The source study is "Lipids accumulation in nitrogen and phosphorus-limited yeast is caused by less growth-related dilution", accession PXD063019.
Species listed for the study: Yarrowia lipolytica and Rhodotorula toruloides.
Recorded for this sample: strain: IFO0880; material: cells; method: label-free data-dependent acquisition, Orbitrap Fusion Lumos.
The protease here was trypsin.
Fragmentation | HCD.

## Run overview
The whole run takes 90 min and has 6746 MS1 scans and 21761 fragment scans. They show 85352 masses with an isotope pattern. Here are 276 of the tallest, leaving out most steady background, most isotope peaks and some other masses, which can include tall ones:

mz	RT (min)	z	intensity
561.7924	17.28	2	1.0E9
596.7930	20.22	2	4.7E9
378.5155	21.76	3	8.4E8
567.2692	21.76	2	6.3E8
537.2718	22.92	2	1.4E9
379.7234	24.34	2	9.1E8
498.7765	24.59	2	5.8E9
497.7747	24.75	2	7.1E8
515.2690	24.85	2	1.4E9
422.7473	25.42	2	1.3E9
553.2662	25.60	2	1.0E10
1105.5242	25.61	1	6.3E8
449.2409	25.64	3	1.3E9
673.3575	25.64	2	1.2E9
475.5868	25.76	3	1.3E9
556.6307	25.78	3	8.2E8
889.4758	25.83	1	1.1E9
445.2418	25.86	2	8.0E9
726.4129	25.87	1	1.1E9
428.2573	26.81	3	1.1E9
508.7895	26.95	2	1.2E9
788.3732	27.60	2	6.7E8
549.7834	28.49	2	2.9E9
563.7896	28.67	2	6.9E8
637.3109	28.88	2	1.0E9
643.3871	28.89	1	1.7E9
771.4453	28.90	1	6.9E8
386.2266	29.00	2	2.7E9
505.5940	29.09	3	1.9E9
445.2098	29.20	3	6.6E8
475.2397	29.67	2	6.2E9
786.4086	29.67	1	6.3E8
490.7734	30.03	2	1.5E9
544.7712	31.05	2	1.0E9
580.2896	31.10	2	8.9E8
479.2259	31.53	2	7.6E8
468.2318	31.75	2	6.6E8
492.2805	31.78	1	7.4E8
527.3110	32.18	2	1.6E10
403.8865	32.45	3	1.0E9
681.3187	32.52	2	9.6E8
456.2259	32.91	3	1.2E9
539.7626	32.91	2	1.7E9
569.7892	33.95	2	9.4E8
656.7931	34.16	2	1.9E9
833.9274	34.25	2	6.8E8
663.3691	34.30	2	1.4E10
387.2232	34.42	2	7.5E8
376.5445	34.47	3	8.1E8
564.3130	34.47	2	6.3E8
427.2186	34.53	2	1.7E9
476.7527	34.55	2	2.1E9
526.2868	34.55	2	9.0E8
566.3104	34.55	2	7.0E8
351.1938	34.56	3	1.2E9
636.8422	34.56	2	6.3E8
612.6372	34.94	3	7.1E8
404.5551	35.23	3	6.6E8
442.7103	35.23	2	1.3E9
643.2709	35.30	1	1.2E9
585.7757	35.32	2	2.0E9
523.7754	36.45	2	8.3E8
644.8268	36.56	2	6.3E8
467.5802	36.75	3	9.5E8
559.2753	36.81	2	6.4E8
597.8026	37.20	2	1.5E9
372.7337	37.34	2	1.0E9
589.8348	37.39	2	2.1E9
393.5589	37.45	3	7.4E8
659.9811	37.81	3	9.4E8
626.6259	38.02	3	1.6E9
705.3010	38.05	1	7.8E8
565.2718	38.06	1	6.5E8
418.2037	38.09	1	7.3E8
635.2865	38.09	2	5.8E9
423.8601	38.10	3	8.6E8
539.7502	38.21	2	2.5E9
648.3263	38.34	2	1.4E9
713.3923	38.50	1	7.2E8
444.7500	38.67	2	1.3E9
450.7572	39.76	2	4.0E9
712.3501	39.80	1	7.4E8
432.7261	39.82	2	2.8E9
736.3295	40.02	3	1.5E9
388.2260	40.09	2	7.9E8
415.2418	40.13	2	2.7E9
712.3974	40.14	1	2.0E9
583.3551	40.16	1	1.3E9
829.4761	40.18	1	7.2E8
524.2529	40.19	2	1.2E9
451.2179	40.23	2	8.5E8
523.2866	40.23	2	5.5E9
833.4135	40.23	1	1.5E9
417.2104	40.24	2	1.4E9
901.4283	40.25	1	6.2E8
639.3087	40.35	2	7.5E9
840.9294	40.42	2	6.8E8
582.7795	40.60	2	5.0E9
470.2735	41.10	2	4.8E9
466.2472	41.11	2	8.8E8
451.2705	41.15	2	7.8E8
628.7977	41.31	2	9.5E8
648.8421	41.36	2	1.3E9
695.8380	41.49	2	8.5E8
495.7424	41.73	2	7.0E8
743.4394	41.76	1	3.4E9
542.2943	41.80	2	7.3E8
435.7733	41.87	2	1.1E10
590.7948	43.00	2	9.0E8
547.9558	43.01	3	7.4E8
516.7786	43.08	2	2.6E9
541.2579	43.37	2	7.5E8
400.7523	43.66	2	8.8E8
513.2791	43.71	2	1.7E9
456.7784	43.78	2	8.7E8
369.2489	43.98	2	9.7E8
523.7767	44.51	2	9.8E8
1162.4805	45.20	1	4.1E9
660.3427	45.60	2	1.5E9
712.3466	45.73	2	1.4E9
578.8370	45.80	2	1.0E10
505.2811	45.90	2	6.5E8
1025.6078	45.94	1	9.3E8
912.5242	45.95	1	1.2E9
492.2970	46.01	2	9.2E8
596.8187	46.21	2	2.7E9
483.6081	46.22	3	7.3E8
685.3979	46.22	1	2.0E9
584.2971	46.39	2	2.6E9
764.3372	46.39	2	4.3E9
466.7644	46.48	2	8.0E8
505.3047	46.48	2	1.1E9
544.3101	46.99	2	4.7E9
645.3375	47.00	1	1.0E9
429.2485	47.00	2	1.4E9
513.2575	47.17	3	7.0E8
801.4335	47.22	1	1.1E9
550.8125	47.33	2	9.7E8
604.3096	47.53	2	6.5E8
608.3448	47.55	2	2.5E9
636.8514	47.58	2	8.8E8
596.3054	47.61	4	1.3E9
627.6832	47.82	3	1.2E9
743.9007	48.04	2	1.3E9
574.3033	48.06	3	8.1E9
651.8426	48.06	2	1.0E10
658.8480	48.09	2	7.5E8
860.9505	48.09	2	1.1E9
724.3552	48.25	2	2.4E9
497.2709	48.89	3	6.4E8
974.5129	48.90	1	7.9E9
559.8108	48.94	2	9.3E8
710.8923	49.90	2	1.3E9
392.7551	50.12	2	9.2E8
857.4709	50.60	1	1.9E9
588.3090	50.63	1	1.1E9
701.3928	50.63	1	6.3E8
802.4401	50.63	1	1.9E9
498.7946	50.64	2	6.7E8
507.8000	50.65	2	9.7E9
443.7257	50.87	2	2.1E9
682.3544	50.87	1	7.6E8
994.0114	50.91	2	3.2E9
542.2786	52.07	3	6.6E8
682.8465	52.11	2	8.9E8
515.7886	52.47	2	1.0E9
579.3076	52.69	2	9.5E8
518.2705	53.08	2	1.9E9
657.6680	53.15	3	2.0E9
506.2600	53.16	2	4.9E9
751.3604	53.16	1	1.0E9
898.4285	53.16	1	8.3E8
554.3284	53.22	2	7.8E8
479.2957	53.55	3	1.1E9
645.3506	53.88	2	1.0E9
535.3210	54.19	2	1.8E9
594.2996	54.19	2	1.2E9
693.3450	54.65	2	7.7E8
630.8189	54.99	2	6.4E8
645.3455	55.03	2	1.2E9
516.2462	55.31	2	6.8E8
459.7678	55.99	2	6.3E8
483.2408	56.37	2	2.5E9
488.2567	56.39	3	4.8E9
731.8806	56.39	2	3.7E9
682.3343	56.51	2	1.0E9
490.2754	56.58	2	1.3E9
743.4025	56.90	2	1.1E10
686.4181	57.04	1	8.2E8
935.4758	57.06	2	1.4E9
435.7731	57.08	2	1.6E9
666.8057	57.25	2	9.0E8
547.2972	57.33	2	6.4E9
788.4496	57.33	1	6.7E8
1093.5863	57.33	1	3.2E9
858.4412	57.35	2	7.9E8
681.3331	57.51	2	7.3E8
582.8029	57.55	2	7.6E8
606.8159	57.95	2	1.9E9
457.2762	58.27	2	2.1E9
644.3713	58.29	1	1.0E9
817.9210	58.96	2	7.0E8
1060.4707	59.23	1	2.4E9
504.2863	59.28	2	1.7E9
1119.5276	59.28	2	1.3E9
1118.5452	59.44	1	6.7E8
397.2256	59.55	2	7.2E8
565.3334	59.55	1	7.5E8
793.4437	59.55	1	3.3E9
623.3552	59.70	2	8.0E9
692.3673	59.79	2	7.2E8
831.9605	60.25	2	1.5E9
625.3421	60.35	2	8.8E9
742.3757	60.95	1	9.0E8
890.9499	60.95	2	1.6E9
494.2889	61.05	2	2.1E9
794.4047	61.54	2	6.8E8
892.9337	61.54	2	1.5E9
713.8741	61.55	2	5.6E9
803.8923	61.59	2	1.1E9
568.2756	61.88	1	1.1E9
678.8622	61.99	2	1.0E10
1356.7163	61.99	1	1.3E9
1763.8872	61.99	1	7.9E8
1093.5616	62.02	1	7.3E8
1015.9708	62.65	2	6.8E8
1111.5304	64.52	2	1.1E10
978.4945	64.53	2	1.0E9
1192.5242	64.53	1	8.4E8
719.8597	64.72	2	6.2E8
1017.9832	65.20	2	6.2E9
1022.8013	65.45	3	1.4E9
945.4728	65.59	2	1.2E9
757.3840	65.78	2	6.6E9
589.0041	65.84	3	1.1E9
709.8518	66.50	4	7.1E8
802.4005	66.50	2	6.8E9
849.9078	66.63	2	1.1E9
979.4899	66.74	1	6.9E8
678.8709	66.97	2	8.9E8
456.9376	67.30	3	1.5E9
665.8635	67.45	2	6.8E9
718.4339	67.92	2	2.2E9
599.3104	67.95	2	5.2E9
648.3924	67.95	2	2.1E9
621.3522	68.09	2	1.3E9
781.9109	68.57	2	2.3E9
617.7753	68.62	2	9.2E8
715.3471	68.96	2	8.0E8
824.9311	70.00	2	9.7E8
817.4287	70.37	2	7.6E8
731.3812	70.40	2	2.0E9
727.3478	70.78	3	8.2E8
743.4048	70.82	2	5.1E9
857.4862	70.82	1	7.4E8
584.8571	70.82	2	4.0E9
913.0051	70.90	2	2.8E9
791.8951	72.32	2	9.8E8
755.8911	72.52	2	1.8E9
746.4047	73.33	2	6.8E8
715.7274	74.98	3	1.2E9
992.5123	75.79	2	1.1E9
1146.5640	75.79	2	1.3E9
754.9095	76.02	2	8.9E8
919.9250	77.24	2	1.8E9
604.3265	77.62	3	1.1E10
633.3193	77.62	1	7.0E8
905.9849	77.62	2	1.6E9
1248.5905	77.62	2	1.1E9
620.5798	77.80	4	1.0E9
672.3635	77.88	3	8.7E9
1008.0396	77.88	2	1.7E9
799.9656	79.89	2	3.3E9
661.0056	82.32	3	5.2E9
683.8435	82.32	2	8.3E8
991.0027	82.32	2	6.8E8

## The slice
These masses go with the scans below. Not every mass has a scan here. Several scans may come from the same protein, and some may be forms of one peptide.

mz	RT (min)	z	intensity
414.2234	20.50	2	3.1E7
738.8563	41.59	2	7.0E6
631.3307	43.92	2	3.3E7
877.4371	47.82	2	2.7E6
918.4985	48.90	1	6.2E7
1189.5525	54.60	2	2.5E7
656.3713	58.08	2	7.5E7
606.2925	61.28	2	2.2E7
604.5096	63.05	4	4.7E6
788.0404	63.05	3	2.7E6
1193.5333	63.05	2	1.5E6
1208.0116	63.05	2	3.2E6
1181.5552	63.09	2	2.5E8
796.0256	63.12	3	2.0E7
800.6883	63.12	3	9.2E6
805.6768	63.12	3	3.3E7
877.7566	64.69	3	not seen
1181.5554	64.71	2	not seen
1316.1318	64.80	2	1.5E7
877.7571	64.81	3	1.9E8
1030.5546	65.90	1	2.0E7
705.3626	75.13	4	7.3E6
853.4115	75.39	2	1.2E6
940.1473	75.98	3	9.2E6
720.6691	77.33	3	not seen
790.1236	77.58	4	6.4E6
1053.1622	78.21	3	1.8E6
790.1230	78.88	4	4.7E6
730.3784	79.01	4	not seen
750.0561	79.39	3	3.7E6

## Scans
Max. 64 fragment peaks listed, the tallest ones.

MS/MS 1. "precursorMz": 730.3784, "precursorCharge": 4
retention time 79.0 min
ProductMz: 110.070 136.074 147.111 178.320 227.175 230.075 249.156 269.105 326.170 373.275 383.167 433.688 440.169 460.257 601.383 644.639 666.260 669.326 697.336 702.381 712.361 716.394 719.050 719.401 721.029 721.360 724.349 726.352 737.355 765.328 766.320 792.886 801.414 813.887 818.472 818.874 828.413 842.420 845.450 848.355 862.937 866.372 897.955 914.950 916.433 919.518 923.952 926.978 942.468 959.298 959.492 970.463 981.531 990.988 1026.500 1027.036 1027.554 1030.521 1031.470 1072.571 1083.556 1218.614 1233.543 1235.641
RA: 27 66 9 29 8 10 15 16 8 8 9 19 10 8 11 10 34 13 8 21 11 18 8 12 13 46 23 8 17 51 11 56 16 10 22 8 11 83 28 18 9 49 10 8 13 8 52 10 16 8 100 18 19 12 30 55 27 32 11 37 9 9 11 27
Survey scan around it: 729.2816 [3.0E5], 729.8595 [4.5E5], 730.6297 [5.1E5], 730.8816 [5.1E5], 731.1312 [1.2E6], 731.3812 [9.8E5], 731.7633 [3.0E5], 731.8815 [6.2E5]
Best match: MHGGGPEVTPGKPLPEVYLNEDLDILK
ID confidence: high
From: BY PROTMAP: gi|342320486|gb|EGU12426.1| C-1-tetrahydrofolate synthase [Rhodotorula glutinis ATCC 204091] (FGENESH: predicted gene_7.245, A0A0K3CE32)
Ions assigned: 110.07 [imm. H] | 136.07 [imm. Y] | 147.11 [y1] | 269.11 [b2] | 326.17 [int PEV] | 373.28 [y3] | 383.17 [b8^2] | 433.69 [b9^2] | 440.17 [b5] | 601.38 [y5] | 666.26 [b7] | 765.33 [b8] | 792.89 [b16^2] | 828.41 [y7-NH3] | 842.42 [b17^2] | 845.45 [y7] | 848.36 [b9-H2O] | 866.37 [b9] | 914.95 [b18-H2O^2] | 923.95 [b18^2] | 942.47 [y8-NH3] | 959.49 [y8] | 1027.04 [y18^2] | 1072.57 [y9] | 1218.61 [y10-NH3] | 1235.64 [y10]

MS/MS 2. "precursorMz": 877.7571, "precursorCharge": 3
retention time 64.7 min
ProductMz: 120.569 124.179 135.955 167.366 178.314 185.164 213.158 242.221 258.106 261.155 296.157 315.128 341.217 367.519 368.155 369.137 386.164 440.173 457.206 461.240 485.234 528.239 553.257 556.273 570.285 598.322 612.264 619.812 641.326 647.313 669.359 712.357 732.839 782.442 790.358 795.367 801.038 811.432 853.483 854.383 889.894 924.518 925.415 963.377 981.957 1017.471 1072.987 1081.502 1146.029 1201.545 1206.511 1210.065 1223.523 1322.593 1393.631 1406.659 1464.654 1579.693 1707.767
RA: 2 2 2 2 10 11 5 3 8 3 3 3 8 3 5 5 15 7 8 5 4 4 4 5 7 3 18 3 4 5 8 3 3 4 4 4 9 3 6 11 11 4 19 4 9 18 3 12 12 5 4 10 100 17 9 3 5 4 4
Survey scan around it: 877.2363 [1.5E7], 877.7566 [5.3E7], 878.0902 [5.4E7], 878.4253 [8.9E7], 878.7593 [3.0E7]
Best match: LVQEQALAAGADAAVPC(nem)NHWAEGGK
ID confidence: high
From: BY PROTMAP: gi|342320486|gb|EGU12426.1| C-1-tetrahydrofolate synthase [Rhodotorula glutinis ATCC 204091] (FGENESH: predicted gene_7.245, A0A0K3CE32)
Ions assigned: 185.16 [a2] | 213.16 [b2] | 258.11 [int QE] | 261.16 [y3] | 315.13 [int AGAD] | 341.22 [b3] | 368.16 [int QEQ-H2O] | 386.16 [int QEQ] | 457.21 [int QEQA] | 461.24 [y5] | 485.23 [int VQEQ] | 598.32 [b5] | 612.26 [y10^2] | 647.31 [y6] | 669.36 [b6] | 732.84 [y13^2] | 782.44 [b7] | 790.36 [y14^2] | 853.48 [b8] | 854.38 [y16^2] | 889.89 [y17^2] | 924.52 [b9] | 925.42 [y18^2] | 981.96 [y19^2] | 1017.47 [y20^2] | 1072.99 [y21-NH3^2] | 1081.50 [y21^2] | 1146.03 [y22^2] | 1201.55 [y23-NH3^2] | 1206.51 [y10-NH3] | 1210.07 [y23^2] | 1223.52 [y10] | 1322.59 [y11] | 1393.63 [y12] | 1464.65 [y13] | 1579.69 [y14] | 1707.77 [y16]

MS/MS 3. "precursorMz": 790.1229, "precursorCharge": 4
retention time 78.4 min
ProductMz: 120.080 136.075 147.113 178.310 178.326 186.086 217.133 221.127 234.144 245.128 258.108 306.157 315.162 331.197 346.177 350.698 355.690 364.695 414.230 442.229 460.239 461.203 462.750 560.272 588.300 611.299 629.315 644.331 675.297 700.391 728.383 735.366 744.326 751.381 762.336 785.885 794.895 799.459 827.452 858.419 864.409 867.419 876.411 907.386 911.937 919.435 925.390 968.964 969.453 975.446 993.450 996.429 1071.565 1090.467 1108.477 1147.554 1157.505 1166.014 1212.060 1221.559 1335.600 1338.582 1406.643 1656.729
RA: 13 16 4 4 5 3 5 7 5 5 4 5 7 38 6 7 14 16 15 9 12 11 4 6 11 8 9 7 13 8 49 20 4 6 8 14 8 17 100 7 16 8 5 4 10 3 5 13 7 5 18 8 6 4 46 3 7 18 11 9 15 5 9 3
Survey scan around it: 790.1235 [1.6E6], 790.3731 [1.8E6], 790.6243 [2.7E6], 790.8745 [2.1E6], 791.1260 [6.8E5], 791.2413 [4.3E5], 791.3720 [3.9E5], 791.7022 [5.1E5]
Best match: RHTFSVVPFTDVDSYANLDEEFQEPSK
ID confidence: high
From: Eukaryotic translation initiation factor 3 subunit B (PRT1, A0A0K3CEB3)
Ions assigned: 120.08 [imm. F] | 136.08 [imm. Y] | 147.11 [y1] | 186.09 [int AN] | 217.13 [int PF-CO] | 234.14 [y2] | 245.13 [int PF] | 258.11 [int QE] | 306.16 [b5-H2O^2] | 315.16 [b5^2] | 331.20 [y3] | 346.18 [int PFT] | 355.69 [b6-H2O^2] | 364.70 [b6^2] | 414.23 [b7^2] | 442.23 [y4-H2O] | 460.24 [y4] | 461.20 [int PFTD] | 462.75 [b8^2] | 560.27 [int PFTDV] | 588.30 [y5] | 611.30 [b5-H2O] | 629.32 [b5] | 644.33 [b11^2] | 675.30 [int PFTDVD] | 700.39 [a6] | 728.38 [b6] | 735.37 [y6] | 751.38 [b13^2] | 785.89 [b14-H2O^2] | 794.90 [b14^2] | 799.46 [a7] | 827.45 [b7] | 864.41 [y7] | 867.42 [b15-H2O^2] | 876.41 [b15^2] | 911.94 [b16^2] | 968.96 [b17^2] | 975.45 [b25^3] | 993.45 [y8] | 1071.57 [b9] | 1090.47 [y9-H2O] | 1108.48 [y9] | 1157.51 [y20-NH3^2] | 1166.01 [y20^2] | 1212.06 [b21^2] | 1221.56 [y10] | 1335.60 [y11] | 1406.64 [y12] | 1656.73 [y14]

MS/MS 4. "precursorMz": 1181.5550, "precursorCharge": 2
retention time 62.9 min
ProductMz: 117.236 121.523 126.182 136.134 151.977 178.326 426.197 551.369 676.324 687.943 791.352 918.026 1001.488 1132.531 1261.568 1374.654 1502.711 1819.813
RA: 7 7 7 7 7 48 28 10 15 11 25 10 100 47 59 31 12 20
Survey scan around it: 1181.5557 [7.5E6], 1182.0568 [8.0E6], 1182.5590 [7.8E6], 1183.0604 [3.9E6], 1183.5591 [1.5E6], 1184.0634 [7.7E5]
Best match: EAGVSVSTEQIEMPLDEQGQSK
ID confidence: fairly high
From: Eukaryotic translation initiation factor 3 subunit B (PRT1, A0A0K3CEB3)
Ions assigned: 426.20 [b5-H2O] | 676.32 [y6] | 791.35 [y7] | 1001.49 [y9] | 1132.53 [y10] | 1261.57 [y11] | 1374.65 [y12] | 1502.71 [y13]

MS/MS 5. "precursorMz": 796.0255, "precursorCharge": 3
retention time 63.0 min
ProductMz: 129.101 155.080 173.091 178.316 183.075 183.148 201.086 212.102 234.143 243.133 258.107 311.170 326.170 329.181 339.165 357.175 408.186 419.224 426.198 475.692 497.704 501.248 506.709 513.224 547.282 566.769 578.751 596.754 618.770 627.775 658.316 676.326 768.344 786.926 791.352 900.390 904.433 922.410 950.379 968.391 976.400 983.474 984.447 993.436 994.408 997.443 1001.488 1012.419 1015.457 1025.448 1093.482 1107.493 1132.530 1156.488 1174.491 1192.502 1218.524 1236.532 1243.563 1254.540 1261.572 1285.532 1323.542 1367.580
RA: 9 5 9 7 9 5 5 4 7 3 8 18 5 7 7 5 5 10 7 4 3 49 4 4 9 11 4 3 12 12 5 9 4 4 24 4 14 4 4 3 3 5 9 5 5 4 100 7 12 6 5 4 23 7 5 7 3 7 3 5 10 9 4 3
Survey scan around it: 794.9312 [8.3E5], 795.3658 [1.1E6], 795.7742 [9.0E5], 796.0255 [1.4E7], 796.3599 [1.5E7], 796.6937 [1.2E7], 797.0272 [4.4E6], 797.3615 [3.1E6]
Relative to scan 4, the neutral mass is about 23.96 Da heavier. The peaks in common include that scan's y6, y7, y9, y10 and y11.
Best match: EAGVSVSTEQIEMPLDEQGQSK plus an aluminium ion in place of three protons (+23.958 Da), site not determined
ID confidence: fairly high
From: Eukaryotic translation initiation factor 3 subunit B (PRT1, A0A0K3CEB3)
Ions assigned: 129.10 [y1-H2O] | 173.09 [a2] | 183.08 [b2-H2O] | 201.09 [b2] | 234.14 [y2] | 243.13 [int IE] | 258.11 [b3] | 326.17 [int PLD] | 329.18 [a4] | 339.17 [b4-H2O] | 357.18 [b4] | 419.22 [y4] | 426.20 [b5-H2O] | 501.25 [y9^2] | 547.28 [y5] | 566.77 [y10^2] | 658.32 [y6-H2O] | 676.33 [y6] | 791.35 [y7] | 904.43 [y8] | 922.41 [y16^2] | 983.47 [y9-H2O] | 994.41 [b10-H2O] | 1001.49 [y9] | 1012.42 [b10] | 1015.46 [y18^2] | 1093.48 [y20^2] | 1107.49 [b11-H2O] | 1132.53 [y10] | 1236.53 [b12-H2O] | 1243.56 [y11-H2O] | 1254.54 [b12] | 1261.57 [y11] | 1367.58 [b13-H2O]

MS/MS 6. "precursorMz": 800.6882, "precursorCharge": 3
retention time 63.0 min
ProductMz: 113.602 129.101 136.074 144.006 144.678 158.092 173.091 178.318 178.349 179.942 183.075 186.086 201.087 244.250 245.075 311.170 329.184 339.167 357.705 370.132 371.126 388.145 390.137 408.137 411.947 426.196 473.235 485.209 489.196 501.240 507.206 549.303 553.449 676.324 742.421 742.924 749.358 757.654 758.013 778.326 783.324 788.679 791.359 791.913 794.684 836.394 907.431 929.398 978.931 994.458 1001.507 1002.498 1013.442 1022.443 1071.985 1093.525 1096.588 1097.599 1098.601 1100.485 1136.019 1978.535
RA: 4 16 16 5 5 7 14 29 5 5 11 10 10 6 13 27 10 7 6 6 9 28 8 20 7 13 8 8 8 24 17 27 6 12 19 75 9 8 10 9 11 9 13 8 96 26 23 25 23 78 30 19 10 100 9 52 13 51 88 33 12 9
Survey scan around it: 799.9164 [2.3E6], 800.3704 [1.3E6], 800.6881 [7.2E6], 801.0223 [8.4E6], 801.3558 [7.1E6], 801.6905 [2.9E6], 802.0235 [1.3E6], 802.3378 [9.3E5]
Best match: EAGVSVSTEQIEMPLDEQGQSK and a calcium ion in place of two protons (+37.947 Da), position not fixed by the fragments
ID confidence: low
From: Eukaryotic translation initiation factor 3 subunit B (PRT1, A0A0K3CEB3), if the peptide is right
Ions assigned: 129.10 [y1-H2O] | 173.09 [a2] | 183.08 [b2-H2O] | 201.09 [b2] | 339.17 [b4-H2O] | 426.20 [b5-H2O] | 501.24 [y9^2] | 676.32 [y6] | 791.36 [y7] | 794.68 [precursor-H2O^3] | 929.40 [y16^2] | 978.93 [y17^2] | 1001.51 [y9] | 1013.44 [y18-H2O^2] | 1022.44 [y18^2] | 1071.99 [y19^2] | 1100.49 [y20^2] | 1136.02 [y21^2]

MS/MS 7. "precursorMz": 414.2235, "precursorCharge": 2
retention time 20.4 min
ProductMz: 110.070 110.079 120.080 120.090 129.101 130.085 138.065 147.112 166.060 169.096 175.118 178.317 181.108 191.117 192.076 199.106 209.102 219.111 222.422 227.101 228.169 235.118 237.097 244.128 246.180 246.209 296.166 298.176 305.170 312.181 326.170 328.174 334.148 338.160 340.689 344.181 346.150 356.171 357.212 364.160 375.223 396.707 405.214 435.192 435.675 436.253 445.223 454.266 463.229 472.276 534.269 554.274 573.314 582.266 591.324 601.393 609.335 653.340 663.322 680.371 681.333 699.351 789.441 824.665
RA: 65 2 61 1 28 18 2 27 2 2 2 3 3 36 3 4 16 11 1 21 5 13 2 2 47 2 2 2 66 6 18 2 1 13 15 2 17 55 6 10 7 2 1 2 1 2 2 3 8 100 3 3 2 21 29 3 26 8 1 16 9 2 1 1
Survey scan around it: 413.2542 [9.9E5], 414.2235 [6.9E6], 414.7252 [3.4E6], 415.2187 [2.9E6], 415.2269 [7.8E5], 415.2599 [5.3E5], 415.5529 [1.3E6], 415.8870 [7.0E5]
Best match: FAHPEVK
ID confidence: high
From: Eukaryotic translation initiation factor 3 subunit B (PRT1, A0A0K3CEB3)
Ions assigned: 110.07 [imm. H] | 120.08 [imm. F] | 129.10 [y1-H2O] | 130.09 [y1-NH3] | 147.11 [y1] | 181.11 [int AH-CO] | 191.12 [a2] | 199.11 [int PE-CO] | 209.10 [int AH] | 219.11 [b2] | 227.10 [int PE] | 228.17 [y2-H2O] | 235.12 [int HP] | 246.18 [y2] | 296.17 [y5-H2O^2] | 305.17 [y5^2] | 326.17 [int PEV] | 328.17 [a3] | 338.16 [b3-H2O] | 340.69 [y6^2] | 346.15 [int HPE-H2O] | 356.17 [b3] | 357.21 [y3-H2O] | 364.16 [int HPE] | 375.22 [y3] | 405.21 [precursor-H2O^2] | 454.27 [y4-H2O] | 463.23 [int HPEV] | 472.28 [y4] | 554.27 [a5] | 582.27 [b5] | 591.32 [y5-H2O] | 609.34 [y5] | 653.34 [a6] | 663.32 [b6-H2O] | 680.37 [y6] | 681.33 [b6]

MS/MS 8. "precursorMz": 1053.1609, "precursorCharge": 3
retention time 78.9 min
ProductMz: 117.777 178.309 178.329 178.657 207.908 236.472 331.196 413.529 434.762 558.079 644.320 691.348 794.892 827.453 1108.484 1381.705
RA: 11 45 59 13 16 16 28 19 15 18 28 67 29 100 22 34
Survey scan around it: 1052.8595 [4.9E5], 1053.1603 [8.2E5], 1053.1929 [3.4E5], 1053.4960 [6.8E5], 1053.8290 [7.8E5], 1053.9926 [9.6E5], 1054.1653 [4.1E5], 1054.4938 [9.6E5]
Same neutral mass as scan 3, in a different charge state and at about the same time. Shared peaks include that scan's b7, b11^2, b14^2, y3 and y9.
Best match: RHTFSVVPFTDVDSYANLDEEFQEPSK
ID confidence: low
From: Eukaryotic translation initiation factor 3 subunit B (PRT1, A0A0K3CEB3), if the peptide is right
Ions assigned: 331.20 [y3] | 644.32 [b11^2] | 794.89 [b14^2] | 827.45 [b7] | 1108.48 [y9]

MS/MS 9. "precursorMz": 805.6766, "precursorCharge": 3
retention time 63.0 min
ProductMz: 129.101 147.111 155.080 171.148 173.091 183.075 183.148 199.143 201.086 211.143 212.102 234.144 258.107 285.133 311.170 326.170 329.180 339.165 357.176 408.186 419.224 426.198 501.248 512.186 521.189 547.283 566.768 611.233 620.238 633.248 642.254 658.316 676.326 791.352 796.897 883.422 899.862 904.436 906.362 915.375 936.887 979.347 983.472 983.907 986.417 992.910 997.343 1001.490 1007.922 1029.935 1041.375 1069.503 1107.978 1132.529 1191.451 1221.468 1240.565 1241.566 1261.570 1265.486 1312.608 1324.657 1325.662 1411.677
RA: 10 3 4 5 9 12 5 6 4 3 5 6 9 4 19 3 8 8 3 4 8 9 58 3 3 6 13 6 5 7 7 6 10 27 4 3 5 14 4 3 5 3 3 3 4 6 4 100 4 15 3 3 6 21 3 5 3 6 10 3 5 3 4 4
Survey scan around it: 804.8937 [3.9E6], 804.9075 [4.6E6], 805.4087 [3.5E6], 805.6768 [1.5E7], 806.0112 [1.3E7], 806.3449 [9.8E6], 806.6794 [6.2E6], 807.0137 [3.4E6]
Relative to scan 4, the neutral mass is about 52.91 Da heavier. Recurring here: scan 4's y6, y7, y9, y10 and y11.
Best match: EAGVSVSTEQIEMPLDEQGQSK + an iron(III) ion in place of three protons (+52.911 Da) (site open)
ID confidence: fairly high
From: Eukaryotic translation initiation factor 3 subunit B (PRT1, A0A0K3CEB3)
Ions assigned: 129.10 [y1-H2O] | 147.11 [y1] | 173.09 [a2] | 183.08 [b2-H2O] | 183.15 [int PL-CO] | 201.09 [b2] | 211.14 [int PL] | 234.14 [y2] | 258.11 [b3] | 326.17 [int PLD] | 329.18 [a4] | 339.17 [b4-H2O] | 357.18 [b4] | 419.22 [y4] | 426.20 [b5-H2O] | 501.25 [y9^2] | 547.28 [y5] | 566.77 [y10^2] | 658.32 [y6-H2O] | 676.33 [y6] | 791.35 [y7] | 904.44 [y8] | 983.47 [y9-H2O] | 986.42 [y17^2] | 1001.49 [y9] | 1029.94 [y18^2] | 1041.38 [b10] | 1107.98 [y20^2] | 1132.53 [y10] | 1261.57 [y11] | 1265.49 [b12-H2O]

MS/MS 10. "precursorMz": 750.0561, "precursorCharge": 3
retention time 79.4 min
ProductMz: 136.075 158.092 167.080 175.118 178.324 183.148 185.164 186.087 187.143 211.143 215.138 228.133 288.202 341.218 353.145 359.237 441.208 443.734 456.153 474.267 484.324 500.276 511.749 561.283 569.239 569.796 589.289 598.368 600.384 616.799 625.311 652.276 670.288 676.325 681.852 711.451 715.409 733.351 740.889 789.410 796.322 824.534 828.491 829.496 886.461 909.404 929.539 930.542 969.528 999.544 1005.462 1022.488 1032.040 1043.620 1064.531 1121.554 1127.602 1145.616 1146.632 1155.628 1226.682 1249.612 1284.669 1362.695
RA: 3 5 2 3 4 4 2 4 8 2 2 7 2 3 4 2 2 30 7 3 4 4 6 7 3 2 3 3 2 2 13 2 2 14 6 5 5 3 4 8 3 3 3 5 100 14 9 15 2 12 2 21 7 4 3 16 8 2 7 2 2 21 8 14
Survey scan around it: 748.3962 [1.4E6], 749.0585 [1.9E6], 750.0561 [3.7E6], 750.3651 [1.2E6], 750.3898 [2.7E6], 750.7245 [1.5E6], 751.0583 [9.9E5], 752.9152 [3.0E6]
Best match: NADSDVHGIIVQLPLSDEIGR
ID confidence: high
From: BY PROTMAP: gi|342320486|gb|EGU12426.1| C-1-tetrahydrofolate synthase [Rhodotorula glutinis ATCC 204091] (FGENESH: predicted gene_7.245, A0A0K3CE32)
Ions assigned: 158.09 [a2] | 175.12 [y1] | 183.15 [int LP-CO] | 186.09 [b2] | 211.14 [int LP] | 228.13 [int VQ] | 341.22 [int IVQ] | 443.73 [y8^2] | 474.27 [y4] | 500.28 [y9^2] | 511.75 [b10^2] | 561.28 [b11^2] | 589.29 [y5] | 616.80 [b12-NH3^2] | 625.31 [b12^2] | 676.33 [y6] | 681.85 [b13^2] | 789.41 [y7] | 796.32 [b8] | 886.46 [y8] | 909.40 [b9] | 999.54 [y9] | 1005.46 [b10-NH3] | 1022.49 [b10] | 1032.04 [y19^2] | 1121.55 [b11] | 1127.60 [y10] | 1226.68 [y11] | 1249.61 [b12] | 1362.70 [b13]

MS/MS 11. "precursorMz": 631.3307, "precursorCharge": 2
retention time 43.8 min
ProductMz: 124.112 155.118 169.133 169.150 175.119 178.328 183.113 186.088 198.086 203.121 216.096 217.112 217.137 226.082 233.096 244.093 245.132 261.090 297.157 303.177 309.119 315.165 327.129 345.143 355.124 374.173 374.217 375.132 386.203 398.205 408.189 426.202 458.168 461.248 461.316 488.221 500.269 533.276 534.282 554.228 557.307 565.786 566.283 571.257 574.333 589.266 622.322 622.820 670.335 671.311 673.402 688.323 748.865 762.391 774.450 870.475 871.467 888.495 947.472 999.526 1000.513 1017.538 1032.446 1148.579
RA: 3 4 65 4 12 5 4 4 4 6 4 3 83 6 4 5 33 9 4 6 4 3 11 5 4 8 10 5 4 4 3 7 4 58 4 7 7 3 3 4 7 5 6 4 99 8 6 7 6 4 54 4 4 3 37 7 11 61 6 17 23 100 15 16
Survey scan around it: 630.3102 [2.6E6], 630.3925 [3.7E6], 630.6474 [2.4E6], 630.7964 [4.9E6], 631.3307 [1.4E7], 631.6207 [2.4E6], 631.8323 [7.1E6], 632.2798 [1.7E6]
Best match: LMENTVLSAQR
ID confidence: high
From: BY PROTMAP: gi|342320486|gb|EGU12426.1| C-1-tetrahydrofolate synthase [Rhodotorula glutinis ATCC 204091] (FGENESH: predicted gene_7.245, A0A0K3CE32)
Ions assigned: 175.12 [y1] | 217.14 [a2] | 226.08 [int EN-H2O] | 233.10 [int ME-CO] | 244.09 [int EN] | 245.13 [b2] | 261.09 [int ME] | 297.16 [int NTV-H2O] | 303.18 [y2] | 315.17 [int NTV] | 327.13 [int ENT-H2O] | 345.14 [int ENT] | 374.17 [b3] | 374.22 [y3] | 375.13 [int MEN] | 461.25 [y4] | 488.22 [b4] | 500.27 [y9-H2O^2] | 557.31 [y5-NH3] | 565.79 [y10-H2O^2] | 566.28 [y10-NH3^2] | 571.26 [b5-H2O] | 574.33 [y5] | 589.27 [b5] | 622.32 [precursor-H2O^2] | 622.82 [precursor-NH3^2] | 670.34 [b6-H2O] | 671.31 [b6-NH3] | 673.40 [y6] | 774.45 [y7] | 870.48 [y8-H2O] | 871.47 [y8-NH3] | 888.50 [y8] | 999.53 [y9-H2O] | 1000.51 [y9-NH3] | 1017.54 [y9] | 1148.58 [y10]

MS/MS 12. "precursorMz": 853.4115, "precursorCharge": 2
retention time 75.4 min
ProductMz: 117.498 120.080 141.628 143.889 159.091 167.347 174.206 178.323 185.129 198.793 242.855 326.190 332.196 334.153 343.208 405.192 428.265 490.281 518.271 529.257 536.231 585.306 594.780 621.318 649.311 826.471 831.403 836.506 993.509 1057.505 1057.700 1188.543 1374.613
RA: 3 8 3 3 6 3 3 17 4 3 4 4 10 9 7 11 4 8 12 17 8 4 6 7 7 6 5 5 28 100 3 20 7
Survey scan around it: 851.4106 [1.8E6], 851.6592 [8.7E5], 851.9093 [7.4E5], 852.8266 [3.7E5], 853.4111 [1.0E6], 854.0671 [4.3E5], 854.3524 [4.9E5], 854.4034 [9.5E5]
Best match: IAFWMPEVM(ox)NQPAR
ID confidence: high
From: Eukaryotic translation initiation factor 3 subunit B (PRT1, A0A0K3CEB3)
Ions assigned: 120.08 [imm. F] | 159.09 [imm. W] | 185.13 [b2] | 332.20 [b3] | 334.15 [int FW] | 343.21 [y3] | 405.19 [int AFW] | 490.28 [a4] | 518.27 [b4] | 529.26 [y9^2] | 536.23 [int AFWM] | 585.31 [y5] | 594.78 [y10^2] | 621.32 [a5] | 649.31 [b5] | 831.40 [y7] | 993.51 [y9-CH4SO] | 1057.51 [y9] | 1188.54 [y10] | 1374.61 [y11]

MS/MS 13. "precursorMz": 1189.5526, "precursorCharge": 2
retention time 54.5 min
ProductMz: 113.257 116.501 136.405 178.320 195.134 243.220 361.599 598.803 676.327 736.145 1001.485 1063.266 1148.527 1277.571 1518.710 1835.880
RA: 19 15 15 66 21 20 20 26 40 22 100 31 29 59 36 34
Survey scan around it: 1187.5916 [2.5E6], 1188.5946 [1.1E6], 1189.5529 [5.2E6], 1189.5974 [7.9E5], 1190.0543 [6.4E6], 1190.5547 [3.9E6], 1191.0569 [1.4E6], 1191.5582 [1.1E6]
Relative to scan 4, this peptide measures about 16.00 Da heavier. The peaks in common include that scan's y6 and y9. Moved by the same mass: that scan's y10 to 1148.53, y11 to 1277.57, y13 to 1518.71.
Best match: EAGVSVSTEQIEM(ox)PLDEQGQSK
ID confidence: low
From: Eukaryotic translation initiation factor 3 subunit B (PRT1, A0A0K3CEB3), if the peptide is right
Ions assigned: 676.33 [y6] | 1001.49 [y9] | 1148.53 [y10] | 1277.57 [y11] | 1518.71 [y13]

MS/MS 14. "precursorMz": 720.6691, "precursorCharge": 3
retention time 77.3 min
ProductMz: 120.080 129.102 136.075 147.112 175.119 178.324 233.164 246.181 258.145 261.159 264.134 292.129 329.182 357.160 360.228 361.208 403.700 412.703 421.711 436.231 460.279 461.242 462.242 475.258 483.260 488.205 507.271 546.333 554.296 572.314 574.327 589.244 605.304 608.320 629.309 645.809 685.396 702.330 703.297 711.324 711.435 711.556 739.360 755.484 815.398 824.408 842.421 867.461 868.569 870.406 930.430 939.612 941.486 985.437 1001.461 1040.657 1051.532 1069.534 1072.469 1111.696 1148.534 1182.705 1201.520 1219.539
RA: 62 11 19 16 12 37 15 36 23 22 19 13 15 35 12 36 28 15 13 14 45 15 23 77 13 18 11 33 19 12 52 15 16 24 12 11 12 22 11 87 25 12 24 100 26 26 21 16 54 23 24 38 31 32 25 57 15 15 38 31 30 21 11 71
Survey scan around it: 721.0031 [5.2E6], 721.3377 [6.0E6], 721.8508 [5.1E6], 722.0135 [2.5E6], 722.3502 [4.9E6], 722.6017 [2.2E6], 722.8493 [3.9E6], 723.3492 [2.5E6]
Best match: GRASPAGGSTVFSDMMTAFNR
ID confidence: high
From: a variant or close relative of RHTO0S20e02102g1_1 (RHTO0S_20e02102g, A0A061BFQ1)
Ions assigned: 120.08 [imm. F] | 175.12 [y1] | 412.70 [b10-H2O^2] | 421.71 [b10^2] | 436.23 [y3] | 462.24 [b11-H2O^2] | 507.27 [y4] | 608.32 [y5] | 645.81 [b14^2] | 702.33 [b15-H2O^2] | 711.32 [b15^2] | 739.36 [y6] | 824.41 [b10-H2O] | 842.42 [b10] | 870.41 [y7] | 941.49 [b11] | 985.44 [y8] | 1072.47 [y9] | 1201.52 [y10-H2O] | 1219.54 [y10]

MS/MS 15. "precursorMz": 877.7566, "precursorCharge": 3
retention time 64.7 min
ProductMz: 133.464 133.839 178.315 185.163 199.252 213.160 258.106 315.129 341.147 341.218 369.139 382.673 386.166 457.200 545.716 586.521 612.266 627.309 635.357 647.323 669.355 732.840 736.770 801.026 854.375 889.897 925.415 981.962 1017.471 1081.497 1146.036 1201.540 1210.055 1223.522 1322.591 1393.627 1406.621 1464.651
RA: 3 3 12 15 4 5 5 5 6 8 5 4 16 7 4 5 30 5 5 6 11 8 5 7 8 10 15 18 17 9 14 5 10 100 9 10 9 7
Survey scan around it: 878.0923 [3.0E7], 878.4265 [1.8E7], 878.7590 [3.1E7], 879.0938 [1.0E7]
The same precursor as scan 2 and at about the same time. Shared peaks include scan 2's y16^2, y17^2, y18^2, y19^2, y20^2, y21^2, y22^2 and y23^2.
Best match: LVQEQALAAGADAAVPC(nem)NHWAEGGK
ID confidence: high
From: BY PROTMAP: gi|342320486|gb|EGU12426.1| C-1-tetrahydrofolate synthase [Rhodotorula glutinis ATCC 204091] (FGENESH: predicted gene_7.245, A0A0K3CE32)
Ions assigned: 185.16 [a2] | 213.16 [b2] | 258.11 [int QE] | 315.13 [int AGAD] | 341.22 [b3] | 386.17 [int QEQ] | 457.20 [int QEQA] | 612.27 [y10^2] | 647.32 [y6] | 669.36 [b6] | 732.84 [y13^2] | 854.38 [y16^2] | 889.90 [y17^2] | 925.42 [y18^2] | 981.96 [y19^2] | 1017.47 [y20^2] | 1081.50 [y21^2] | 1146.04 [y22^2] | 1201.54 [y23-NH3^2] | 1210.06 [y23^2] | 1223.52 [y10] | 1322.59 [y11] | 1393.63 [y12] | 1464.65 [y13]

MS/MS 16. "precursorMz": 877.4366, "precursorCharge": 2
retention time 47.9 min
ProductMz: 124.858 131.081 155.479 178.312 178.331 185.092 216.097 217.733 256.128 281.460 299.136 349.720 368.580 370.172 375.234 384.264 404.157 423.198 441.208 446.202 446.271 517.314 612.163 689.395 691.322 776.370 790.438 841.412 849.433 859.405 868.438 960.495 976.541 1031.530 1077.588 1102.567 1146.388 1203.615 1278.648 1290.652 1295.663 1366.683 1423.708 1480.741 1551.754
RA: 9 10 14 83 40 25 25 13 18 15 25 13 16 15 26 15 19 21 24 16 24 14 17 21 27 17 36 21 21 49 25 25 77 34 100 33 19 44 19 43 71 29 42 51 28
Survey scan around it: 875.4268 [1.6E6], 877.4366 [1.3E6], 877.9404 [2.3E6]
Best match: TTAGGAW(diox)TVSTTAAATVR
ID confidence: fairly high
From: 60S ribosomal protein L37a (FGENESH: predicted gene_2.640, A0A061BBT3)
Ions assigned: 185.09 [b2-H2O] | 256.13 [b3-H2O] | 370.17 [b5-H2O] | 375.23 [y3] | 404.16 [int GGAW(diox)] | 441.21 [b6-H2O] | 446.27 [y4] | 517.31 [y5] | 689.40 [y7] | 790.44 [y8] | 859.41 [b9-H2O] | 868.44 [precursor-H2O^2] | 976.54 [y10] | 1077.59 [y11] | 1278.65 [y12-NH3] | 1295.66 [y12] | 1366.68 [y13] | 1423.71 [y14] | 1480.74 [y15] | 1551.75 [y16]

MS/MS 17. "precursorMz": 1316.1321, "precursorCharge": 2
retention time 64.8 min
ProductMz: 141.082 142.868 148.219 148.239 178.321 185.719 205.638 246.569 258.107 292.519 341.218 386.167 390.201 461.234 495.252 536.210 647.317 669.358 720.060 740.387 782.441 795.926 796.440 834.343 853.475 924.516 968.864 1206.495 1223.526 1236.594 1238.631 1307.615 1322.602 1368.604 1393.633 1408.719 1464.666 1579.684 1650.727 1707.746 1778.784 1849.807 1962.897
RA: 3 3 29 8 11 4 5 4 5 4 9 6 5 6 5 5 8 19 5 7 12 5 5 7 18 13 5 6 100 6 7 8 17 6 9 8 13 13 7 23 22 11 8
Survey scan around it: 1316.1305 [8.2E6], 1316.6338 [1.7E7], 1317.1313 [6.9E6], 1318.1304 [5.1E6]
Same neutral mass as scan 2, at another charge and at about the same time. Shared peaks include that scan's y5, y6, y10, y11, y12, y13, y14 and y16.
Best match: LVQEQALAAGADAAVPC(nem)NHWAEGGK
ID confidence: high
From: BY PROTMAP: gi|342320486|gb|EGU12426.1| C-1-tetrahydrofolate synthase [Rhodotorula glutinis ATCC 204091] (FGENESH: predicted gene_7.245, A0A0K3CE32)
Ions assigned: 258.11 [int QE] | 341.22 [b3] | 386.17 [int QEQ] | 390.20 [y4] | 461.23 [y5] | 647.32 [y6] | 669.36 [b6] | 782.44 [b7] | 853.48 [b8] | 924.52 [b9] | 1206.50 [y10-NH3] | 1223.53 [y10] | 1238.63 [b13] | 1307.62 [precursor-NH3^2] | 1322.60 [y11] | 1393.63 [y12] | 1408.72 [b15] | 1464.67 [y13] | 1579.68 [y14] | 1650.73 [y15] | 1707.75 [y16] | 1778.78 [y17] | 1849.81 [y18] | 1962.90 [y19]

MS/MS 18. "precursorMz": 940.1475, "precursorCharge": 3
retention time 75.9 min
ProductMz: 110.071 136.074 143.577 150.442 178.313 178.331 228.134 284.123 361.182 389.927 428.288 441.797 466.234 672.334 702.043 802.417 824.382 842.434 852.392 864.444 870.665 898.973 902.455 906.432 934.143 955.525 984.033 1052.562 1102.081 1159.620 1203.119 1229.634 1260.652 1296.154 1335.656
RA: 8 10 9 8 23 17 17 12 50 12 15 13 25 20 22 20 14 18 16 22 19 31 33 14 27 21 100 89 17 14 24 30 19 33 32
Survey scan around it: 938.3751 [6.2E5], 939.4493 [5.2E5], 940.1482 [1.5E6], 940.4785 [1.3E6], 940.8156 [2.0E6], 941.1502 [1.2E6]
Best match: LNADSDVHGIIVQLPLSDEIGRDGER
ID confidence: high
From: BY PROTMAP: gi|342320486|gb|EGU12426.1| C-1-tetrahydrofolate synthase [Rhodotorula glutinis ATCC 204091] (FGENESH: predicted gene_7.245, A0A0K3CE32)
Ions assigned: 110.07 [imm. H] | 143.58 [y2-H2O^2] | 228.13 [b2] | 361.18 [y3] | 466.23 [y8^2] | 672.33 [y12^2] | 802.42 [y7] | 842.43 [y15^2] | 852.39 [b8] | 864.44 [y24^3] | 898.97 [y16^2] | 902.46 [y25^3] | 934.14 [precursor-H2O^3] | 955.53 [y17^2] | 984.03 [y18^2] | 1052.56 [y19^2] | 1102.08 [y20^2] | 1159.62 [y21^2] | 1203.12 [y22^2] | 1229.63 [b23^2] | 1260.65 [y23^2] | 1296.15 [y24^2]

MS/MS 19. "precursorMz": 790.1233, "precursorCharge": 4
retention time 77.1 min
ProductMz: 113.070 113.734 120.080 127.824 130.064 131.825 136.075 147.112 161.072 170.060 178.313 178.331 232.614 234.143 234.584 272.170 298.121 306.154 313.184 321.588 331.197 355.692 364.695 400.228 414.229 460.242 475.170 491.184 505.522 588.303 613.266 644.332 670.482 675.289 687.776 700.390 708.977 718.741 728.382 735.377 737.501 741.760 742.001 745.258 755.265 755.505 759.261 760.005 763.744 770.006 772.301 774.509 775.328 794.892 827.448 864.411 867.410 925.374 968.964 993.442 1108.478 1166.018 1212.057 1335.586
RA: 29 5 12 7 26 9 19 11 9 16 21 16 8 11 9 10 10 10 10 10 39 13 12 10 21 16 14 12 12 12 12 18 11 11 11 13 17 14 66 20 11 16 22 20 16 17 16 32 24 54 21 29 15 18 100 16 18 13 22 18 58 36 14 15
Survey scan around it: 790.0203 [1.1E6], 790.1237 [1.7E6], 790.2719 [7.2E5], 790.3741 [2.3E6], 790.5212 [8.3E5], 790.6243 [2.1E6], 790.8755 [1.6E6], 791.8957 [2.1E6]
Same precursor as scan 3. Recurring here: that scan's y4, y5, y6, y7, y8, y9, y11 and y20^2.
Best match: RHTFSVVPFTDVDSYANLDEEFQEPSK
ID confidence: high
From: Eukaryotic translation initiation factor 3 subunit B (PRT1, A0A0K3CEB3)
Ions assigned: 120.08 [imm. F] | 136.08 [imm. Y] | 147.11 [y1] | 234.14 [y2] | 306.15 [b5-H2O^2] | 313.18 [y3-H2O] | 331.20 [y3] | 355.69 [b6-H2O^2] | 364.70 [b6^2] | 414.23 [b7^2] | 460.24 [y4] | 588.30 [y5] | 644.33 [b11^2] | 700.39 [a6] | 728.38 [b6] | 735.38 [y6] | 794.89 [b14^2] | 827.45 [b7] | 864.41 [y7] | 867.41 [b15-H2O^2] | 968.96 [b17^2] | 993.44 [y8] | 1108.48 [y9] | 1166.02 [y20^2] | 1212.06 [b21^2] | 1335.59 [y11]

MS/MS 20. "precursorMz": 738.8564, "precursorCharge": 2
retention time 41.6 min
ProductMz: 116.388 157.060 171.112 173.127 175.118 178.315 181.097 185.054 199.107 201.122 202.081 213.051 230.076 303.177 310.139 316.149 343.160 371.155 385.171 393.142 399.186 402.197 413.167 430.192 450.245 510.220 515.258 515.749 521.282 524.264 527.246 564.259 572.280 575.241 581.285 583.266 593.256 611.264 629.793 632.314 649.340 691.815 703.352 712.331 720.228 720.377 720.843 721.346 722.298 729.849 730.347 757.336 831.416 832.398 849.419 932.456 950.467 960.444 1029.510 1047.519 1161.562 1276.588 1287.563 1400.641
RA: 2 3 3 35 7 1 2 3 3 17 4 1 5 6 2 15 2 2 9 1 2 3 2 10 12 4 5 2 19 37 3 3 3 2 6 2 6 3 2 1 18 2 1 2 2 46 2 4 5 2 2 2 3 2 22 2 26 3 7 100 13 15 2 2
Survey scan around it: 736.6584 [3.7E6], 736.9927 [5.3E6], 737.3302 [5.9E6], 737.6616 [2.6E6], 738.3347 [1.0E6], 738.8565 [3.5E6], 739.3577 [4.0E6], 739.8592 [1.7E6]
Best match: SLDNPTEAQAFQR
ID confidence: high
From: Eukaryotic translation initiation factor 3 subunit B (PRT1, A0A0K3CEB3)
Ions assigned: 171.11 [int PT-CO] | 173.13 [a2] | 175.12 [y1] | 181.10 [int PT-H2O] | 199.11 [int PT] | 201.12 [b2] | 202.08 [int DN-CO] | 230.08 [int DN] | 303.18 [y2] | 316.15 [b3] | 343.16 [int LDN] | 399.19 [int PTEA] | 402.20 [a4] | 413.17 [b4-NH3] | 430.19 [b4] | 450.25 [y3] | 510.22 [b5-NH3] | 515.26 [y9-H2O^2] | 515.75 [y9-NH3^2] | 521.28 [y4] | 524.26 [y9^2] | 527.25 [b5] | 572.28 [y10-H2O^2] | 581.29 [y10^2] | 611.26 [b6-NH3] | 629.79 [y11-H2O^2] | 632.31 [y5-NH3] | 649.34 [y5] | 703.35 [y6-NH3] | 720.38 [y6] | 729.85 [precursor-H2O^2] | 730.35 [precursor-NH3^2] | 757.34 [b7] | 831.42 [y7-H2O] | 832.40 [y7-NH3] | 849.42 [y7] | 932.46 [y8-H2O] | 950.47 [y8] | 1029.51 [y9-H2O] | 1047.52 [y9] | 1161.56 [y10] | 1276.59 [y11]

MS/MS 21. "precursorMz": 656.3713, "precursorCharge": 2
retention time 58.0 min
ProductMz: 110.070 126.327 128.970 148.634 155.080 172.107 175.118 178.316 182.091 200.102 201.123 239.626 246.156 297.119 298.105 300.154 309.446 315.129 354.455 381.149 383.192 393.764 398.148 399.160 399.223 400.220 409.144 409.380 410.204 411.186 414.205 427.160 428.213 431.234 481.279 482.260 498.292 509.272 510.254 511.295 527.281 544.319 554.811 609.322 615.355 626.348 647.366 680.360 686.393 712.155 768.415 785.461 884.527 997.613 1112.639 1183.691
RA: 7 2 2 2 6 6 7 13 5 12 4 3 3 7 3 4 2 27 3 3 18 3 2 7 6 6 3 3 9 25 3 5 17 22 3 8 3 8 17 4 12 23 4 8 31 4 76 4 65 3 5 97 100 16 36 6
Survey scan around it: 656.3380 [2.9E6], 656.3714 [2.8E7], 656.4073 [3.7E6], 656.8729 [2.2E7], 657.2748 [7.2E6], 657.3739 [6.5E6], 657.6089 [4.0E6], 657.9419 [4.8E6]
Best match: QADIVVAAIGQAR
ID confidence: high
From: BY PROTMAP: gi|342320486|gb|EGU12426.1| C-1-tetrahydrofolate synthase [Rhodotorula glutinis ATCC 204091] (FGENESH: predicted gene_7.245, A0A0K3CE32)
Ions assigned: 172.11 [a2] | 175.12 [y1] | 182.09 [b2-H2O] | 200.10 [b2] | 246.16 [y2] | 297.12 [b3-H2O] | 298.11 [b3-NH3] | 300.15 [int ADI] | 315.13 [b3] | 399.22 [int ADIV] | 400.22 [a4] | 410.20 [b4-H2O] | 411.19 [b4-NH3] | 414.21 [y4-NH3] | 428.21 [b4] | 431.23 [y4] | 509.27 [b5-H2O] | 510.25 [b5-NH3] | 527.28 [b5] | 544.32 [y5] | 609.32 [b6-NH3] | 615.36 [y6] | 626.35 [b6] | 647.37 [precursor-H2O^2] | 680.36 [b7-NH3] | 686.39 [y7] | 768.42 [b8] | 785.46 [y8] | 884.53 [y9] | 997.61 [y10] | 1112.64 [y11]

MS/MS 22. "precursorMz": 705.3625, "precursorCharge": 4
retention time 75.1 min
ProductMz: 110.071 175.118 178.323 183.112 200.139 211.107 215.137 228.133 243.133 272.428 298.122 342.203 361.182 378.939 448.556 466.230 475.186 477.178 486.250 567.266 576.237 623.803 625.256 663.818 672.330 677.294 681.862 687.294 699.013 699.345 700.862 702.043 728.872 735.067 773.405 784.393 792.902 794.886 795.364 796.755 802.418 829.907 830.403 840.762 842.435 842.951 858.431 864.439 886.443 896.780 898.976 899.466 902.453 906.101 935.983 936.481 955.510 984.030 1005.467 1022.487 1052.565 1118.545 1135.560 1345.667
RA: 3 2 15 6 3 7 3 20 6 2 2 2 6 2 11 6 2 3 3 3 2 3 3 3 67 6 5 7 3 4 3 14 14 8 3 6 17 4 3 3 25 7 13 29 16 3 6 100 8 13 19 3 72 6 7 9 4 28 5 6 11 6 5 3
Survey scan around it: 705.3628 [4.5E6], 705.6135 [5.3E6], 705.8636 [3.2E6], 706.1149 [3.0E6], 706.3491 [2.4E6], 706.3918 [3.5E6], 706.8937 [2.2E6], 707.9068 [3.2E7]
Same neutral mass as scan 18, in a different charge state. Shared peaks include that scan's y12^2, y15^2, y16^2, y17^2, y18^2, y19^2, y24^3 and y25^3.
Best match: LNADSDVHGIIVQLPLSDEIGRDGER
ID confidence: high
From: BY PROTMAP: gi|342320486|gb|EGU12426.1| C-1-tetrahydrofolate synthase [Rhodotorula glutinis ATCC 204091] (FGENESH: predicted gene_7.245, A0A0K3CE32)
Ions assigned: 110.07 [imm. H] | 175.12 [y1] | 200.14 [a2] | 211.11 [b2-NH3] | 215.14 [int EI-CO] | 228.13 [b2] | 243.13 [int EI] | 361.18 [y3] | 448.56 [y12^3] | 466.23 [y8^2] | 486.25 [y13^3] | 567.27 [y10^2] | 623.80 [y11^2] | 663.82 [y12-NH3^2] | 672.33 [y12^2] | 681.86 [b13^2] | 700.86 [precursor-H2O^4] | 702.04 [y19^3] | 728.87 [y13^2] | 735.07 [y20^3] | 773.41 [y21^3] | 784.39 [y7-H2O] | 792.90 [y14^2] | 802.42 [y7] | 840.76 [y23^3] | 842.44 [y15^2] | 864.44 [y24^3] | 898.98 [y16^2] | 902.45 [y25^3] | 935.98 [b18-NH3^2] | 936.48 [b18-NH3^2+i] | 955.51 [y17^2] | 984.03 [y18^2] | 1005.47 [b10-NH3] | 1022.49 [b10] | 1052.57 [y19^2] | 1118.55 [b11-NH3] | 1135.56 [b11] | 1345.67 [b13-NH3]

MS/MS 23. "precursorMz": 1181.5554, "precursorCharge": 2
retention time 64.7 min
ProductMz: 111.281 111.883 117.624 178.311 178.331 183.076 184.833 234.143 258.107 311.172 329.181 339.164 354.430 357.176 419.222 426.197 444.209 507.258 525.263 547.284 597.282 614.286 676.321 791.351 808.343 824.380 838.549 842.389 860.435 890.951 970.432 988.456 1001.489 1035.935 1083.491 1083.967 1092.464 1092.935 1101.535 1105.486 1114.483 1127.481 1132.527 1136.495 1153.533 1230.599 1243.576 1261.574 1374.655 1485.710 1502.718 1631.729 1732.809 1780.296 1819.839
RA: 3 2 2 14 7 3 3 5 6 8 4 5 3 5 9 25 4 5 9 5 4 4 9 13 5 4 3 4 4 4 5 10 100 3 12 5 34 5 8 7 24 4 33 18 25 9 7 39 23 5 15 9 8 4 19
Same precursor as scan 4, but 2 min later. Recurring here: scan 4's y6, y7, y9, y10, y11, y12 and y13.
Best match: EAGVSVSTEQIEMPLDEQGQSK
ID confidence: high
From: Eukaryotic translation initiation factor 3 subunit B (PRT1, A0A0K3CEB3)
Ions assigned: 183.08 [b2-H2O] | 234.14 [y2] | 258.11 [b3] | 329.18 [a4] | 339.16 [b4-H2O] | 357.18 [b4] | 419.22 [y4] | 426.20 [b5-H2O] | 444.21 [b5] | 525.26 [b6-H2O] | 547.28 [y5] | 676.32 [y6] | 791.35 [y7] | 842.39 [b9-H2O] | 970.43 [b10-H2O] | 988.46 [b10] | 1001.49 [y9] | 1101.54 [b11] | 1132.53 [y10] | 1230.60 [b12] | 1243.58 [y11-H2O] | 1261.57 [y11] | 1374.66 [y12] | 1485.71 [y13-NH3] | 1502.72 [y13] | 1631.73 [y14] | 1732.81 [y15] | 1819.84 [y16]

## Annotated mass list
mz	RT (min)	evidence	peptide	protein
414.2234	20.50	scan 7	FAHPEVK	PRT1
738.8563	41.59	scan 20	SLDNPTEAQAFQR	PRT1
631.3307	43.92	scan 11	LMENTVLSAQR	BY PROTMAP: gi|342320486|gb|EGU12426.1| C-1-tetrahydrofolate synthase [Rhodotorula glutinis ATCC 204091] (A0A0K3CE32)
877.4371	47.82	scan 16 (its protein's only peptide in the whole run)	TTAGGAW(diox)TVSTTAAATVR	60S ribosomal protein L37a (A0A061BBT3) (rests on one peptide)
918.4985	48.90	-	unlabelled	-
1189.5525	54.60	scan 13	EAGVSVSTEQIEM(ox)PLDEQGQSK (uncertain)	PRT1, if the peptide is right
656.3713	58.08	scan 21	QADIVVAAIGQAR	BY PROTMAP: gi|342320486|gb|EGU12426.1| C-1-tetrahydrofolate synthase [Rhodotorula glutinis ATCC 204091] (A0A0K3CE32)
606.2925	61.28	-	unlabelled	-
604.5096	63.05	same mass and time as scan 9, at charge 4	EAGVSVSTEQIEMPLDEQGQSK + an iron(III) ion in place of three protons (+52.911 Da) (site open)	PRT1
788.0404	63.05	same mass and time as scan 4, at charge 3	EAGVSVSTEQIEMPLDEQGQSK	PRT1
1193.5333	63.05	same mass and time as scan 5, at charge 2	EAGVSVSTEQIEMPLDEQGQSK with an aluminium ion in place of three protons (+23.958 Da); the site is not settled	PRT1
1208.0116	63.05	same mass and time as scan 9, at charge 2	EAGVSVSTEQIEMPLDEQGQSK with an iron(III) ion in place of three protons (+52.911 Da); the site is not settled	PRT1
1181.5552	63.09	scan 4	EAGVSVSTEQIEMPLDEQGQSK	PRT1
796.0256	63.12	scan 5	EAGVSVSTEQIEMPLDEQGQSK with an aluminium ion in place of three protons (+23.958 Da) (unlocalised)	PRT1
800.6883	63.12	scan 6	EAGVSVSTEQIEMPLDEQGQSK with a calcium ion in place of two protons (+37.947 Da); the site is not settled (only a guess)	PRT1, if the peptide is right
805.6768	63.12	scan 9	EAGVSVSTEQIEMPLDEQGQSK and an iron(III) ion in place of three protons (+52.911 Da), position not fixed by the fragments	PRT1
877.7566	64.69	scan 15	LVQEQALAAGADAAVPC(nem)NHWAEGGK	BY PROTMAP: gi|342320486|gb|EGU12426.1| C-1-tetrahydrofolate synthase [Rhodotorula glutinis ATCC 204091] (A0A0K3CE32)
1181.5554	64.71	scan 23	EAGVSVSTEQIEMPLDEQGQSK	PRT1
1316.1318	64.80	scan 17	LVQEQALAAGADAAVPC(nem)NHWAEGGK	BY PROTMAP: gi|342320486|gb|EGU12426.1| C-1-tetrahydrofolate synthase [Rhodotorula glutinis ATCC 204091] (A0A0K3CE32)
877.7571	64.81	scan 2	LVQEQALAAGADAAVPC(nem)NHWAEGGK	BY PROTMAP: gi|342320486|gb|EGU12426.1| C-1-tetrahydrofolate synthase [Rhodotorula glutinis ATCC 204091] (A0A0K3CE32)
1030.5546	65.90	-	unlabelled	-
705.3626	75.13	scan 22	LNADSDVHGIIVQLPLSDEIGRDGER	BY PROTMAP: gi|342320486|gb|EGU12426.1| C-1-tetrahydrofolate synthase [Rhodotorula glutinis ATCC 204091] (A0A0K3CE32)
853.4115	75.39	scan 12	IAFWMPEVM(ox)NQPAR	PRT1
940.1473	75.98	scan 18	LNADSDVHGIIVQLPLSDEIGRDGER	BY PROTMAP: gi|342320486|gb|EGU12426.1| C-1-tetrahydrofolate synthase [Rhodotorula glutinis ATCC 204091] (A0A0K3CE32)
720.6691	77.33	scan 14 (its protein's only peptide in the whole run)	GRASPAGGSTVFSDMMTAFNR	a variant or close relative of RHTO0S20e02102g1_1 (A0A061BFQ1) (rests on one peptide)
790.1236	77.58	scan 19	RHTFSVVPFTDVDSYANLDEEFQEPSK	PRT1
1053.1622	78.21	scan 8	RHTFSVVPFTDVDSYANLDEEFQEPSK (uncertain)	PRT1, if the peptide is right
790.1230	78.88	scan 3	RHTFSVVPFTDVDSYANLDEEFQEPSK	PRT1
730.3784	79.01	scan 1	MHGGGPEVTPGKPLPEVYLNEDLDILK	BY PROTMAP: gi|342320486|gb|EGU12426.1| C-1-tetrahydrofolate synthase [Rhodotorula glutinis ATCC 204091] (A0A0K3CE32)
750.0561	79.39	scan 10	NADSDVHGIIVQLPLSDEIGR	BY PROTMAP: gi|342320486|gb|EGU12426.1| C-1-tetrahydrofolate synthase [Rhodotorula glutinis ATCC 204091] (A0A0K3CE32)

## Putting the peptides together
- Scans 1, 2, 10, 11, 15, 17, 18, 21 and 22: 6 peptides of BY PROTMAP: gi|342320486|gb|EGU12426.1| C-1-tetrahydrofolate synthase [Rhodotorula glutinis ATCC 204091] (FGENESH: predicted gene_7.245, A0A0K3CE32). These scans cover residues 157-182, 278-290, 353-363, 782-808 and 845-869 of its 1029 residues.
- Scans 3, 4, 5, 7, 9, 12, 19, 20 and 23: 5 peptides of Eukaryotic translation initiation factor 3 subunit B (PRT1, A0A0K3CEB3). These scans cover residues 59-80, 86-98, 108-134, 220-226 and 374-387 of its 1033 residues. Scans 6, 8 and 13 may belong here too.